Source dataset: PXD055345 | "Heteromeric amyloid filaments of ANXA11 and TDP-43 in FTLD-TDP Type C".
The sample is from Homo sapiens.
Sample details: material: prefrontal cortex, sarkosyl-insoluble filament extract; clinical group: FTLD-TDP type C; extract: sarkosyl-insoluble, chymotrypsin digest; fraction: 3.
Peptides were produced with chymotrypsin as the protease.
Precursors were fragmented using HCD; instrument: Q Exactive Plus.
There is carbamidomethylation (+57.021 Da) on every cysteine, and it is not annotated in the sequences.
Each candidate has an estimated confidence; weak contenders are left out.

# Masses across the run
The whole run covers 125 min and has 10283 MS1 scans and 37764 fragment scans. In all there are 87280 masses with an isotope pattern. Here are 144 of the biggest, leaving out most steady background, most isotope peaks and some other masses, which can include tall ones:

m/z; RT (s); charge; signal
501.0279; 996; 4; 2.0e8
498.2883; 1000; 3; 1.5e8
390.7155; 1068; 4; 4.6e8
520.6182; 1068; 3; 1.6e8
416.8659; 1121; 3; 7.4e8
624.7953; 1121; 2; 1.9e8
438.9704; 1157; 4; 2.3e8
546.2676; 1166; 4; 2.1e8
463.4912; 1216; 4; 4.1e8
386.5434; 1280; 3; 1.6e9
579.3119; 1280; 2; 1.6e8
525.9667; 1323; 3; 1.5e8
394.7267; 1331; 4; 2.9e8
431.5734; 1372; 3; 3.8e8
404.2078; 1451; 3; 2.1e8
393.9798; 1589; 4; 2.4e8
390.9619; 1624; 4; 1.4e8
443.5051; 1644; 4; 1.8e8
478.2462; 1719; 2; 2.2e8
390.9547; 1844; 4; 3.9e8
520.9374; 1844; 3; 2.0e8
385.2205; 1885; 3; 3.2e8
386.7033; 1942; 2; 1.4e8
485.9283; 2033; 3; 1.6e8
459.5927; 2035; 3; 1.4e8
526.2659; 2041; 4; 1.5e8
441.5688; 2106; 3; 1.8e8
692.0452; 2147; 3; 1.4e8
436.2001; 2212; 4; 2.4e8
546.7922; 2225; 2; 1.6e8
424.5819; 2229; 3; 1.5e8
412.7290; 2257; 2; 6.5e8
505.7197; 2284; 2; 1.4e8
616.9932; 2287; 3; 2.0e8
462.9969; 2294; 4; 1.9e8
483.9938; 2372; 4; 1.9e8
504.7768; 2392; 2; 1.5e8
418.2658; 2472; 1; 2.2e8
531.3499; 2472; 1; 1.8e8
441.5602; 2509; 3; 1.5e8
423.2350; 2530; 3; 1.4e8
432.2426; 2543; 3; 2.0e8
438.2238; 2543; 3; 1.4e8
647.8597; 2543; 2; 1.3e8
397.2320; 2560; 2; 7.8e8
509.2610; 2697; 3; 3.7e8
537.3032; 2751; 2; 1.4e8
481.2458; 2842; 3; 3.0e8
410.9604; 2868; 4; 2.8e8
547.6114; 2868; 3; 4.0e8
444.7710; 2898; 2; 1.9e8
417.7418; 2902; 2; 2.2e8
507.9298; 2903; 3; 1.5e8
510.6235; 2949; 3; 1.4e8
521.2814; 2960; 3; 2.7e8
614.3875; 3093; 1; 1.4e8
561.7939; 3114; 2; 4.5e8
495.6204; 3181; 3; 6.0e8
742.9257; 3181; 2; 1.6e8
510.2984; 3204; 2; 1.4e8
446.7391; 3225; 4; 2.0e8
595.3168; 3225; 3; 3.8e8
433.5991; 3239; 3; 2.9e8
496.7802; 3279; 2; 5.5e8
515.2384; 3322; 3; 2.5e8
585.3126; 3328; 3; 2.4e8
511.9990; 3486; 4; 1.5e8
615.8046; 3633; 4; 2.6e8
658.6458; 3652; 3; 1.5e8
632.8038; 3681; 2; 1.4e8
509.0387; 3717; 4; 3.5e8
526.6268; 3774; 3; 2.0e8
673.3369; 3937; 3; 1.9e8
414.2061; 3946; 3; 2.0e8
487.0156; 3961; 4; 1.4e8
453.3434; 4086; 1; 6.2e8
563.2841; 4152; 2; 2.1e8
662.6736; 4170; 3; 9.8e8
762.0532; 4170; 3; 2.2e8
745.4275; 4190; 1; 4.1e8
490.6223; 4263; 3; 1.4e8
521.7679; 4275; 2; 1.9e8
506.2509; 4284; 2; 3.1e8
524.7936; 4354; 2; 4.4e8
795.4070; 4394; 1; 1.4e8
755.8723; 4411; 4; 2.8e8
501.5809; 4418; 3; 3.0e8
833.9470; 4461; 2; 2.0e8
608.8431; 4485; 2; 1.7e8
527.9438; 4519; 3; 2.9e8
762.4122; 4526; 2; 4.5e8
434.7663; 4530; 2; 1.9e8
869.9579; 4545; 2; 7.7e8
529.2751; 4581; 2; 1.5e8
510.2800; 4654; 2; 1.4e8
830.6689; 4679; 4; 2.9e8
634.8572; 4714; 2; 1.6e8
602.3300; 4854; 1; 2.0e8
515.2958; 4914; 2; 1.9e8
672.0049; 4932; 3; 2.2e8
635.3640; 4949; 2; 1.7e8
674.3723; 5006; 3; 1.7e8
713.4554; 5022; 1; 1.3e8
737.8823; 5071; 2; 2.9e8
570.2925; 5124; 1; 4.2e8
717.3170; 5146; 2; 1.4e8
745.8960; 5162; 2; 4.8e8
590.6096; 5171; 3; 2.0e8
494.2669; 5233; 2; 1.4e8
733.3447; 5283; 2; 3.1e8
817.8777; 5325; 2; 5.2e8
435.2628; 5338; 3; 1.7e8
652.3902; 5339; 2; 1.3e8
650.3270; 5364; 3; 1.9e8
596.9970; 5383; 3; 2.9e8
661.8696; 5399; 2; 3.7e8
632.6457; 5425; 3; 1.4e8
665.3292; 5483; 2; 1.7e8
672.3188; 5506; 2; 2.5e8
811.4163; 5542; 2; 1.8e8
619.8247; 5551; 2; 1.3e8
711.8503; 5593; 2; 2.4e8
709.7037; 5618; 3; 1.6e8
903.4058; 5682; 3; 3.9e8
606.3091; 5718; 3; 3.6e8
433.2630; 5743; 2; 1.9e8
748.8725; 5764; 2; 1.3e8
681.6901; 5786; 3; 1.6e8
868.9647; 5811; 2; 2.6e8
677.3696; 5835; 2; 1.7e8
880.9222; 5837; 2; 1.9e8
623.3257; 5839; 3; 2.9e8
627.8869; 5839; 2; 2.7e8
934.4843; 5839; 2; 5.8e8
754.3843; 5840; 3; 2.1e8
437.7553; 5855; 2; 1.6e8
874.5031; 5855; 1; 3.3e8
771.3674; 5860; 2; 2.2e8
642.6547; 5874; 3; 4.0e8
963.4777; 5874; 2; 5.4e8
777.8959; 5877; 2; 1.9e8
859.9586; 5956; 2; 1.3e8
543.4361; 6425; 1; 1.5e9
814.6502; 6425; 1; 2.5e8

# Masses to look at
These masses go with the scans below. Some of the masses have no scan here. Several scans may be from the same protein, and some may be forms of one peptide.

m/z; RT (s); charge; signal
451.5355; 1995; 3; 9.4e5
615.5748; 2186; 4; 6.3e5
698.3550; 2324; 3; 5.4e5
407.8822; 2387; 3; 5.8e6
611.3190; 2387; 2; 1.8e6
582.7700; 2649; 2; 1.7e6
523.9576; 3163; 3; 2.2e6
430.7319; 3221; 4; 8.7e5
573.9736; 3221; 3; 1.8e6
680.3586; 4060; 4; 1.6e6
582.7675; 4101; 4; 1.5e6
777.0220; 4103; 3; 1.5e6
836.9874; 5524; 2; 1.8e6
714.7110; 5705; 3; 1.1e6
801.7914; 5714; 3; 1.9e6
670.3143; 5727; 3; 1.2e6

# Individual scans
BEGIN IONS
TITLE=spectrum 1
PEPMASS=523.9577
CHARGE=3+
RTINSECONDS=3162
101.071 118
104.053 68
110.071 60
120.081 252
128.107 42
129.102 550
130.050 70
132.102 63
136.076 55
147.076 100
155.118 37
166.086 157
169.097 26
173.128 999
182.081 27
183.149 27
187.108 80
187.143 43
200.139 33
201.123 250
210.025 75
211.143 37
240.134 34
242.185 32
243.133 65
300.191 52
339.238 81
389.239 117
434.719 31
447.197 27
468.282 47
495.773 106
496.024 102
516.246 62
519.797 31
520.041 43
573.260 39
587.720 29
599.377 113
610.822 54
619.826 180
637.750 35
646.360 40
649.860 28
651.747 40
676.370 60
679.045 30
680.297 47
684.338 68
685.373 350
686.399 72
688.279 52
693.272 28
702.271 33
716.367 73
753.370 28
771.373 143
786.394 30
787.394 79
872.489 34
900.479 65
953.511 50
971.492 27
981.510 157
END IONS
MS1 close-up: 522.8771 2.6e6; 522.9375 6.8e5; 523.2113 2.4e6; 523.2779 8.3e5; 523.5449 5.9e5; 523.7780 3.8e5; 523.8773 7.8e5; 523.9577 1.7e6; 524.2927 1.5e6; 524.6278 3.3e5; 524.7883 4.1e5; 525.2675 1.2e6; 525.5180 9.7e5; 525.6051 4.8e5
Best candidate: TVASRNSPASPLKEL (99%)
Protein: A-kinase anchor protein 10, mitochondrial (AKAP10, O43572)
What each peak is: 173.128 (a2) | 685.373 (y13++) | 201.123 (b2) | 389.239 (y3) | 599.377 (y5) | 339.238 (int PLK) | 716.367 (b7) | 686.399 (y6) | 243.133 (y2-H2O) | 132.102 (y1) | 676.370 (y13-H2O++) | 300.191 (y5++) | 468.282 (int PLKE) | 646.360 (b13-H2O++) | 649.860 (y12++) | 971.492 (b10)

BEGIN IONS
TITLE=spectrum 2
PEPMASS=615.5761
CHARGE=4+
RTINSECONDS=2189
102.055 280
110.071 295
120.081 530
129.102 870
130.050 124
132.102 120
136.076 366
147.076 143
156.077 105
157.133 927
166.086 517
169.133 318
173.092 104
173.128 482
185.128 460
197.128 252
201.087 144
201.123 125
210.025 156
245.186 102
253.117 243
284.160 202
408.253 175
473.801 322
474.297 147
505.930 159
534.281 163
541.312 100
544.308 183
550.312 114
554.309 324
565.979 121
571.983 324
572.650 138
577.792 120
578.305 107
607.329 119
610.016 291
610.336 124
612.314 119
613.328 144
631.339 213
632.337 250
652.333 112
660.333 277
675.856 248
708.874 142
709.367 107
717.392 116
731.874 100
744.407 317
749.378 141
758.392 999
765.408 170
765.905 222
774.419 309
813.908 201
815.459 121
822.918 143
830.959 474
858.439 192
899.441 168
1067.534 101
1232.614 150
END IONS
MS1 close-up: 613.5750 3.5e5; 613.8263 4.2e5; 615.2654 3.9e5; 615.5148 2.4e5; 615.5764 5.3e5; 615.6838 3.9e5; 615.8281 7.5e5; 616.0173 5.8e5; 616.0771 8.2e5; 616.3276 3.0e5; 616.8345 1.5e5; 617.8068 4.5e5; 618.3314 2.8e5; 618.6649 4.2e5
Best candidate: TVKQSSLAEPVSPSKKHETTASF (90%)
Protein: A-kinase anchor protein 10, mitochondrial (AKAP10, O43572)
What each peak is: 758.392 (y14++) | 120.081 (Imm-F) | 166.086 (y1) | 173.128 (a2) | 110.071 (Imm-H) | 102.055 (Imm-E) | 660.333 (y12++) | 253.117 (y2) | 631.339 (b6) | 284.160 (int PVS) | 813.908 (y15-H2O++) | 858.439 (y16++) | 544.308 (b5) | 765.408 (b22+++) | 505.930 (y14+++) | 1232.614 (y11) | 613.328 (b6-H2O) | 822.918 (y15++) | 201.123 (b2) | 815.459 (b8)

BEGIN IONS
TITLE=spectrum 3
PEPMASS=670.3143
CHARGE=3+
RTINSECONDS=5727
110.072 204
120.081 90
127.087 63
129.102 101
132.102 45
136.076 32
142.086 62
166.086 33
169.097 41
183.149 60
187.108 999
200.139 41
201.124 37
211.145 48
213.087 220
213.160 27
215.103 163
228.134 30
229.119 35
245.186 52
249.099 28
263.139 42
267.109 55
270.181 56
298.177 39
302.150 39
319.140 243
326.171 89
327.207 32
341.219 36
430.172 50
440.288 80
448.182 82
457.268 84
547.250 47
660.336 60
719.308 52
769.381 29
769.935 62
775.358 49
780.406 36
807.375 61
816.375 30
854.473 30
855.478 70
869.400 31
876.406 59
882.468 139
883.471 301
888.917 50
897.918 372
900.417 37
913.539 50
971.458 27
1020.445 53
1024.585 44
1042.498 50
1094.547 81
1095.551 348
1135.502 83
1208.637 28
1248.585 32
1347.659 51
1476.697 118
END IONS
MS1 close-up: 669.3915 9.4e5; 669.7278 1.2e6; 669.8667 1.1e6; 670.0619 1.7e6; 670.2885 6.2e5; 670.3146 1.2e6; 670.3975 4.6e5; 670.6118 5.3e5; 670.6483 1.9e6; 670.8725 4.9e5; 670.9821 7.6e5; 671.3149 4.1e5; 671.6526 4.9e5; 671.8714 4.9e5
Best candidate: DVGGGERFDSLTDLVEHY (99%)
Protein: Tyrosine-protein phosphatase non-receptor type 11 (PTPN11, Q06124)
What each peak is: 187.108 (a2) | 897.918 (y16++) | 319.140 (y2) | 110.072 (Imm-H) | 215.103 (b2) | 120.081 (Imm-F) | 448.182 (y3) | 660.336 (y5) | 876.406 (y7) | 267.109 (int EH) | 1020.445 (b10) | 430.172 (y3-H2O) | 888.917 (y16-H2O++) | 775.358 (y6) | 547.250 (y4) | 201.124 (int SL) | 229.119 (int DL) | 136.076 (Imm-Y) | 869.400 (y15++) | 249.099 (int EH-H2O) | 213.160 (int LV)

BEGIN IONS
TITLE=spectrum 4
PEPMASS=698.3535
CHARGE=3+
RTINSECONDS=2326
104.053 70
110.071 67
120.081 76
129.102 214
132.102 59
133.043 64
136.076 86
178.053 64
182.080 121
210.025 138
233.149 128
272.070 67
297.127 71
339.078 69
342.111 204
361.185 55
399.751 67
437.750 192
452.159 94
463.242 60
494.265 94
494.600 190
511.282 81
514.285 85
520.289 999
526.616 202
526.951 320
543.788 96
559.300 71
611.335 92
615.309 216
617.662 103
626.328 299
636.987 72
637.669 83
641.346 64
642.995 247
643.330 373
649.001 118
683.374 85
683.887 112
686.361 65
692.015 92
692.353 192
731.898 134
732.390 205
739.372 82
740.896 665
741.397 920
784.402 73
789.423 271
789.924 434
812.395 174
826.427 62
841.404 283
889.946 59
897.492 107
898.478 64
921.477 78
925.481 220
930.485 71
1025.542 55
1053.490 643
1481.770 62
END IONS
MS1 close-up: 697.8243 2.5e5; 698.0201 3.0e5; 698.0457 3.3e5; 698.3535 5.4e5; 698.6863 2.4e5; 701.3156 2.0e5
Best candidate: IRESEPEPDVRKSKGSMF as its M+1 isotope (90%)
Protein: A-kinase anchor protein 10, mitochondrial (AKAP10, O43572)
What each peak is: 520.289 (y9++) | 1053.490 (b9) | 626.328 (y11++) | 841.404 (b7) | 615.309 (b5) | 692.353 (precursor-NH3+++) | 692.015 (precursor-H2O+++) | 739.372 (y13++) | 511.282 (y9-H2O++) | 120.081 (Imm-F) | 784.402 (y7) | 297.127 (y2) | 104.053 (Imm-M) | 889.946 (b16-NH3++)

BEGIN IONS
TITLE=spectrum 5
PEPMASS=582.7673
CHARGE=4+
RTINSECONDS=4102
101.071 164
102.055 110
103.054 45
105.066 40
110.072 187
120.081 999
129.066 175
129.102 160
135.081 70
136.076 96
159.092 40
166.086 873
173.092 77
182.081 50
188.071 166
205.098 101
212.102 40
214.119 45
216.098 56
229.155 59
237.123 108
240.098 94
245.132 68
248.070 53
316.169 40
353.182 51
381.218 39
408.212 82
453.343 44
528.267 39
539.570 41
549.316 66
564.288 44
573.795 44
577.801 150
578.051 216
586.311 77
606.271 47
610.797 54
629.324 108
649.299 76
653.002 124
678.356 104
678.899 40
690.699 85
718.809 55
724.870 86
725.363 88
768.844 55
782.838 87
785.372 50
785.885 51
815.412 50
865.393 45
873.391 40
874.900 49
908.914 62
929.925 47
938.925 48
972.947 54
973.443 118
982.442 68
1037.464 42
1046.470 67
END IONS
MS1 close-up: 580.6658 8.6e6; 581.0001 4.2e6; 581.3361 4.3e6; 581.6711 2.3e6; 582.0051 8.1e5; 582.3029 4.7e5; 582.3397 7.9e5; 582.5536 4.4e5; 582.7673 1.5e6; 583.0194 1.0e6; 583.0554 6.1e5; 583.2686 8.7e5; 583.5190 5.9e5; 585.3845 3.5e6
Best candidate: GASCEDIARVCHAHPTLSEAF (90%)
Protein: Dihydrolipoyl dehydrogenase, mitochondrial (DLD, P09622)
What each peak is: 120.081 (Imm-F) | 166.086 (y1) | 110.072 (Imm-H) | 129.066 (b2) | 101.071 (a2) | 973.443 (b18-NH3++) | 102.055 (Imm-E) | 237.123 (y2) | 782.838 (b14++) | 1046.470 (b19++) | 216.098 (b3) | 972.947 (b18-H2O++) | 248.070 (int SC) | 929.925 (b17-NH3++) | 1037.464 (b19-H2O++) | 528.267 (int PTLSE)

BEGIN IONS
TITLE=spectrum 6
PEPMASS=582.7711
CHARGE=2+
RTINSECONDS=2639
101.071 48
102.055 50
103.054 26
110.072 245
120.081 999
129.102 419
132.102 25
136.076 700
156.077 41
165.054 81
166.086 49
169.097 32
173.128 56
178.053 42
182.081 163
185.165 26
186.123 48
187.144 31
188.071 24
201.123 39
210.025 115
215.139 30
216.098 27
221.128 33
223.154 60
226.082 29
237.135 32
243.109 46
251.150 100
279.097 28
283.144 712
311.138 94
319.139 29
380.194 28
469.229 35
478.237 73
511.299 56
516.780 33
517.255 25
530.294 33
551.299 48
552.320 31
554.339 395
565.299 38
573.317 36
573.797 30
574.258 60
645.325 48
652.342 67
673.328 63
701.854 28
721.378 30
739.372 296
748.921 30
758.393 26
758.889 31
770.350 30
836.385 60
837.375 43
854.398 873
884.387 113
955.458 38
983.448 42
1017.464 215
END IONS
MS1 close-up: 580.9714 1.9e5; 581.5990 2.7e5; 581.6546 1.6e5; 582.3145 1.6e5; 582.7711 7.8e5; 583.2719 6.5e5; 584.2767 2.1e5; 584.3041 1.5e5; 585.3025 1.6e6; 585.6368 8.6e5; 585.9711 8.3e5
Best candidate: FYDSTRNVY (99%)
Protein: Homer protein homolog 1 (HOMER1, Q86YM7)
What each peak is: 120.081 (Imm-F) | 854.398 (y7) | 283.144 (a2) | 136.076 (Imm-Y) | 739.372 (y6) | 1017.464 (y8) | 182.081 (y1) | 884.387 (b7) | 311.138 (b2) | 652.342 (y5) | 836.385 (y7-H2O) | 574.258 (precursor-NH3++) | 551.299 (y4) | 837.375 (y7-NH3) | 983.448 (b8) | 955.458 (a8) | 770.350 (b6) | 279.097 (int YD)

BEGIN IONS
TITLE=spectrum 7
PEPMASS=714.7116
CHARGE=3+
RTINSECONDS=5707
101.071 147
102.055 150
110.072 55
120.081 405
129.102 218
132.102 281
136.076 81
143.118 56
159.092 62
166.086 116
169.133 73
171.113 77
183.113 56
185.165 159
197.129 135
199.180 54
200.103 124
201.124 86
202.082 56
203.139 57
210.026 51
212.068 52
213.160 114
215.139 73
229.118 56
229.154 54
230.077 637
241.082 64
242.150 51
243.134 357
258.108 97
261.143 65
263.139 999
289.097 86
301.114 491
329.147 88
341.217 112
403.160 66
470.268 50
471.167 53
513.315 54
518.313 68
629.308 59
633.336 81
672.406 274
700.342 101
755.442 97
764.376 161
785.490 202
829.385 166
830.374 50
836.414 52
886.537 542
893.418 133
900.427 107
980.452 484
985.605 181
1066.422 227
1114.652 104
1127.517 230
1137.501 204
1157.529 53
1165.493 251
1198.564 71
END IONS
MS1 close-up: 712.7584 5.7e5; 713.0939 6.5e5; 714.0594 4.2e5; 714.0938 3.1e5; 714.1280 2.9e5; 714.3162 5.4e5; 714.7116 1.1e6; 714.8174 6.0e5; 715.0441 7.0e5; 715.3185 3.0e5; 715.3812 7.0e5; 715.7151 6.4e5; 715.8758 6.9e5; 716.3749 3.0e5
Best candidate: VIQCQAEAQEVTIARAIEL (99%)
Protein: BRO1 domain-containing protein BROX (BROX, Q5VW32)
What each peak is: 886.537 (y8) | 243.134 (y2-H2O) | 132.102 (y1) | 672.406 (y6) | 785.490 (y7) | 985.605 (y9) | 829.385 (b7) | 185.165 (a2) | 102.055 (Imm-E) | 101.071 (Imm-Q) | 213.160 (b2) | 341.217 (b3) | 900.427 (b8) | 1114.652 (y10) | 700.342 (b6) | 329.147 (int QAE) | 261.143 (y2) | 629.308 (b5) | 1157.529 (b10)

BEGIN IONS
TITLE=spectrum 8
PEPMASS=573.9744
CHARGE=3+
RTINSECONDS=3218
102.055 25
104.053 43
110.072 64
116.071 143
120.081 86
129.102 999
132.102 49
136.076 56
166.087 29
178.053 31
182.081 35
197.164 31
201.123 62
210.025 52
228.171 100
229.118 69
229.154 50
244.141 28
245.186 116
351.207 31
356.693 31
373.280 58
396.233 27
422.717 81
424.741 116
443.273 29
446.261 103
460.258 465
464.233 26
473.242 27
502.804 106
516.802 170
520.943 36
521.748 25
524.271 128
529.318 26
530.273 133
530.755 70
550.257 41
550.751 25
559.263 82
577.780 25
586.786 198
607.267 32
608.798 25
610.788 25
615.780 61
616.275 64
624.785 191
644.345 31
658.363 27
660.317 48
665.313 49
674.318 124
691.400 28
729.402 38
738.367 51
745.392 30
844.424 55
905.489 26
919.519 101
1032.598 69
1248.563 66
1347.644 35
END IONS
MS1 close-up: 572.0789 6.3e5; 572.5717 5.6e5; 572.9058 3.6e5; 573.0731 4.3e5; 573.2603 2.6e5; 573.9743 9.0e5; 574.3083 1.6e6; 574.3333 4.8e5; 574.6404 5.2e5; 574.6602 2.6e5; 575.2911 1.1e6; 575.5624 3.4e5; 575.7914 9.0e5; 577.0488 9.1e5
Best candidate: SRAKTNADTDGMVKIL (99%)
Protein: Dihydrolipoyl dehydrogenase, mitochondrial (DLD, P09622)
What each peak is: 624.785 (b12++) | 674.318 (b13++) | 245.186 (y2) | 559.263 (b11++) | 422.717 (b8++) | 530.755 (b10++) | 1248.563 (b12) | 616.275 (b12-NH3++) | 615.780 (b12-H2O++) | 373.280 (y3) | 844.424 (b8) | 738.367 (b14++) | 132.102 (y1) | 665.313 (b13-H2O++) | 104.053 (Imm-M) | 550.257 (b11-H2O++) | 729.402 (b7) | 1347.644 (b13) | 356.693 (b7-NH3++) | 443.273 (b4) | 244.141 (b2) | 658.363 (b6) | 473.242 (b9++) | 464.233 (b9-H2O++) | 550.751 (b11-NH3++) | 521.748 (b10-H2O++)

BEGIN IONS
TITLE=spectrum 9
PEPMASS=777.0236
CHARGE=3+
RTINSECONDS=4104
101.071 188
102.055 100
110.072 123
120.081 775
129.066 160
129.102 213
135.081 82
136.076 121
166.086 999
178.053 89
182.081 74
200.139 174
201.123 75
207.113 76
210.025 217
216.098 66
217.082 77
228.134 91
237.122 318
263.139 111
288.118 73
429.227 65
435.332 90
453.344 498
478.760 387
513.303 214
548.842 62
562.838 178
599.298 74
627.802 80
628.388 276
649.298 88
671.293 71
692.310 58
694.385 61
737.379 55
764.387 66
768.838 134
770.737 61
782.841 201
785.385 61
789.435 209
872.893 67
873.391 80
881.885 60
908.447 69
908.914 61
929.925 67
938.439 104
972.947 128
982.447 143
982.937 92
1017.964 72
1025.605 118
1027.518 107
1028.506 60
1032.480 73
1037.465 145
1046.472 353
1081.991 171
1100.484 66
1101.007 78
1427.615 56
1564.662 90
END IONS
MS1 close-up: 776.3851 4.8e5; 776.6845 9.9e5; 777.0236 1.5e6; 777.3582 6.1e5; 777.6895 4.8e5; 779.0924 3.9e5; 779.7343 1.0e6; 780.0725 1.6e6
Best candidate: GASCEDIARVCHAHPTLSEAF as its M+1 isotope (90%)
Protein: Dihydrolipoyl dehydrogenase, mitochondrial (DLD, P09622)
What each peak is: 166.086 (y1) | 120.081 (Imm-F) | 1046.472 (b19++) | 237.122 (y2) | 782.841 (b14++) | 101.071 (a2) | 1081.991 (b20++) | 129.066 (b2) | 1037.465 (b19-H2O++) | 972.947 (b18-H2O++) | 110.072 (Imm-H) | 938.439 (b17++) | 102.055 (Imm-E) | 1564.662 (b14) | 873.391 (b16-H2O++ 13C) | 217.082 (int SE) | 201.123 (int LS) | 288.118 (int SEA) | 872.893 (b16-H2O++) | 929.925 (b17-NH3++) | 764.387 (y7) | 216.098 (b3) | 881.885 (b16++) | 1427.615 (b13)

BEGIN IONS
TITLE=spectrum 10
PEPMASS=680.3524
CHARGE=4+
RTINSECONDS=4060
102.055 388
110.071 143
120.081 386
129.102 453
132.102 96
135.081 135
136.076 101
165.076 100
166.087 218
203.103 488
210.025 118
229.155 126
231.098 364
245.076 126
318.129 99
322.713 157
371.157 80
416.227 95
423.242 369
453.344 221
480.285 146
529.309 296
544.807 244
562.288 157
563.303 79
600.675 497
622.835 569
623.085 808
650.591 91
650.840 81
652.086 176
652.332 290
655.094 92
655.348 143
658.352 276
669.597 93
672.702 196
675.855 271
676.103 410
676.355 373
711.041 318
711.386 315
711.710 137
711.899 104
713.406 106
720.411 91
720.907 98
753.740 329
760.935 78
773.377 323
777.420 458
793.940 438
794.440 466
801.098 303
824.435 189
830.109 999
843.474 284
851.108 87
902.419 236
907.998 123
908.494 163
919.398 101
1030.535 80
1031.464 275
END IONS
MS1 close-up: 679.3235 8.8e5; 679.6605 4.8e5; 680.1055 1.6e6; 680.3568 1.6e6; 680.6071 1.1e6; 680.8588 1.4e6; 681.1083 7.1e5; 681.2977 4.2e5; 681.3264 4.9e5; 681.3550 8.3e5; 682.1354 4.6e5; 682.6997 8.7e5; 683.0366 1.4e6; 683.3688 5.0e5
Best candidate: ARTSLEDEEVFEQKHVKKPEGLF as its M+2 isotope (95%)
Protein: Mitochondrial tRNA-specific 2-thiouridylase 1 (TRMU, O75648)
What each peak is: 794.440 (y13++ 13C) | 793.940 (y13++) | 102.055 (Imm-E) | 120.081 (Imm-F) | 676.355 (b17+++) | 773.377 (b7) | 529.309 (b5) | 843.474 (y14++) | 658.352 (b6) | 1031.464 (b9) | 902.419 (b8) | 166.087 (y1) | 908.494 (y15++ 13C) | 562.288 (y5) | 110.071 (Imm-H) | 907.998 (y15++) | 711.899 (y12-NH3++) | 720.907 (y12++ 13C) | 416.227 (b4) | 720.411 (y12++) | 851.108 (b22+++)

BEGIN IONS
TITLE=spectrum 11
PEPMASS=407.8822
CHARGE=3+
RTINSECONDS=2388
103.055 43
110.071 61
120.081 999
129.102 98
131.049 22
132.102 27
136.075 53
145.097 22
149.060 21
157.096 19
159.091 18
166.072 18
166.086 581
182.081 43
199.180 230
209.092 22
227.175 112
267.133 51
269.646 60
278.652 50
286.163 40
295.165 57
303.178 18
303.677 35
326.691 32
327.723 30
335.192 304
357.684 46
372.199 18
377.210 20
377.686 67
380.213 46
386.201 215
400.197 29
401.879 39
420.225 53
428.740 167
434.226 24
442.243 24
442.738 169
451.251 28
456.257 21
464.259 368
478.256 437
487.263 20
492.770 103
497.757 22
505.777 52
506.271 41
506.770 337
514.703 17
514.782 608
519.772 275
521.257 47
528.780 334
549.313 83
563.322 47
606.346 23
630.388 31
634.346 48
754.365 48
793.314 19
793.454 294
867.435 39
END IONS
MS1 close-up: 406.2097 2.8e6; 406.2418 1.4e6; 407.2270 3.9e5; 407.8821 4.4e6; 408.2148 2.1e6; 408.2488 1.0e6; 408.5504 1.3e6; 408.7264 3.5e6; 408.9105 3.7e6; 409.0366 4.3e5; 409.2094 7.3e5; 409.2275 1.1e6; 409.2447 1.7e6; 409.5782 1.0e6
Best candidate: AGRDASRGLATF (95%)
Protein: Membrane-associated progesterone receptor component 1 (PGRMC1, O00264) (or a close relative)
What each peak is: 120.081 (Imm-F) | 166.086 (y1) | 478.256 (b10++) | 528.780 (b11++) | 519.772 (b11-H2O++) | 442.738 (b9++) | 377.686 (b8-NH3++) | 267.133 (y2) | 357.684 (b7++) | 867.435 (b9-NH3) | 401.879 (precursor-H2O+++) | 400.197 (b4) | 451.251 (y4) | 434.226 (b9-NH3++) | 372.199 (a4)

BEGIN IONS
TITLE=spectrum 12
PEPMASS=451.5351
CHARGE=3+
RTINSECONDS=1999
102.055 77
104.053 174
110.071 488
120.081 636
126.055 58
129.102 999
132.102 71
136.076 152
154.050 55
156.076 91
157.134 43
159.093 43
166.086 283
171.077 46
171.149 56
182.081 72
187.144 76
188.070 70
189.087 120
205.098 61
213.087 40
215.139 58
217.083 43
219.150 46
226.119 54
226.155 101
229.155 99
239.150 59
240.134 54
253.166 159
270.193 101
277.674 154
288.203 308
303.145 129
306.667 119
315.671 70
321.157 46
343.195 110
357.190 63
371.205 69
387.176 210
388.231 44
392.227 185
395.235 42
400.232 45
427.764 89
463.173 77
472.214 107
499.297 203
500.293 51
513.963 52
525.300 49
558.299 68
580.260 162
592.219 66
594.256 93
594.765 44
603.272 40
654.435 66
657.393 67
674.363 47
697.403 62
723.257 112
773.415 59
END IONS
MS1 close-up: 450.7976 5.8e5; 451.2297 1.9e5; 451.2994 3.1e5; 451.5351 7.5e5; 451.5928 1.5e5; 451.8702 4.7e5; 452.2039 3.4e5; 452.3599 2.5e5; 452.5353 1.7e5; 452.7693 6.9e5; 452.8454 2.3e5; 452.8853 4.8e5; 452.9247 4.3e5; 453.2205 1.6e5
Best candidate: VRDKMMECHF (99%)
Protein: Mitochondrial tRNA-specific 2-thiouridylase 1 (TRMU, O75648)
What each peak is: 120.081 (b2-NH3++) | 110.071 (Imm-H) | 166.086 (y1) | 499.297 (b4) | 104.053 (Imm-M) | 303.145 (y2) | 306.667 (b5-H2O++) | 723.257 (y5) | 594.256 (b9++) | 463.173 (y3) | 102.055 (Imm-E) | 315.671 (b5++) | 371.205 (b3) | 592.219 (y4) | 239.150 (b2-NH3) | 400.232 (int RDK)

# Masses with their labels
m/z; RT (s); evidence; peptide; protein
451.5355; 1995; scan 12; VRDKMMECHF; TRMU
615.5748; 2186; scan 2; TVKQSSLAEPVSPSKKHETTASF; AKAP10
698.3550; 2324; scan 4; IRESEPEPDVRKSKGSMF as its M+1 isotope; AKAP10
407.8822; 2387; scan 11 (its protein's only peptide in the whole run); AGRDASRGLATF; PGRMC1 (or a close relative) (rests on one peptide)
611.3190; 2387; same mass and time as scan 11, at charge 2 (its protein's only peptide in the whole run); AGRDASRGLATF; PGRMC1 (or a close relative) (rests on one peptide)
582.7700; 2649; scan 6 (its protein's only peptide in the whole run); FYDSTRNVY; HOMER1 (rests on one peptide)
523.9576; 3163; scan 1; TVASRNSPASPLKEL; AKAP10
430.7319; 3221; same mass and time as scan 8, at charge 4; SRAKTNADTDGMVKIL; DLD
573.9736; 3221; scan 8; SRAKTNADTDGMVKIL; DLD
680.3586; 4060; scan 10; ARTSLEDEEVFEQKHVKKPEGLF as its M+2 isotope; TRMU
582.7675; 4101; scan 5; GASCEDIARVCHAHPTLSEAF; DLD
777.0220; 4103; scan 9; GASCEDIARVCHAHPTLSEAF as its M+1 isotope; DLD
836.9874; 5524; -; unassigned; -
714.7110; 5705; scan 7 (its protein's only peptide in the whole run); VIQCQAEAQEVTIARAIEL; BROX (rests on one peptide)
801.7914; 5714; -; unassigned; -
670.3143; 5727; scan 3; DVGGGERFDSLTDLVEHY; PTPN11

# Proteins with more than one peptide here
- Scans 1, 2 and 4: 3 peptides of A-kinase anchor protein 10, mitochondrial (AKAP10, O43572). These scans cover residues 176-198, 272-286 and 598-615 of its 662 residues.
- Scans 5, 8 and 9: 2 peptides of Dihydrolipoyl dehydrogenase, mitochondrial (DLD, P09622). These scans cover residues 427-442 and 474-494 of its 509 residues.
- Scans 10 and 12: 2 peptides of Mitochondrial tRNA-specific 2-thiouridylase 1 (TRMU, O75648). These scans cover residues 129-151 and 322-331 of its 421 residues.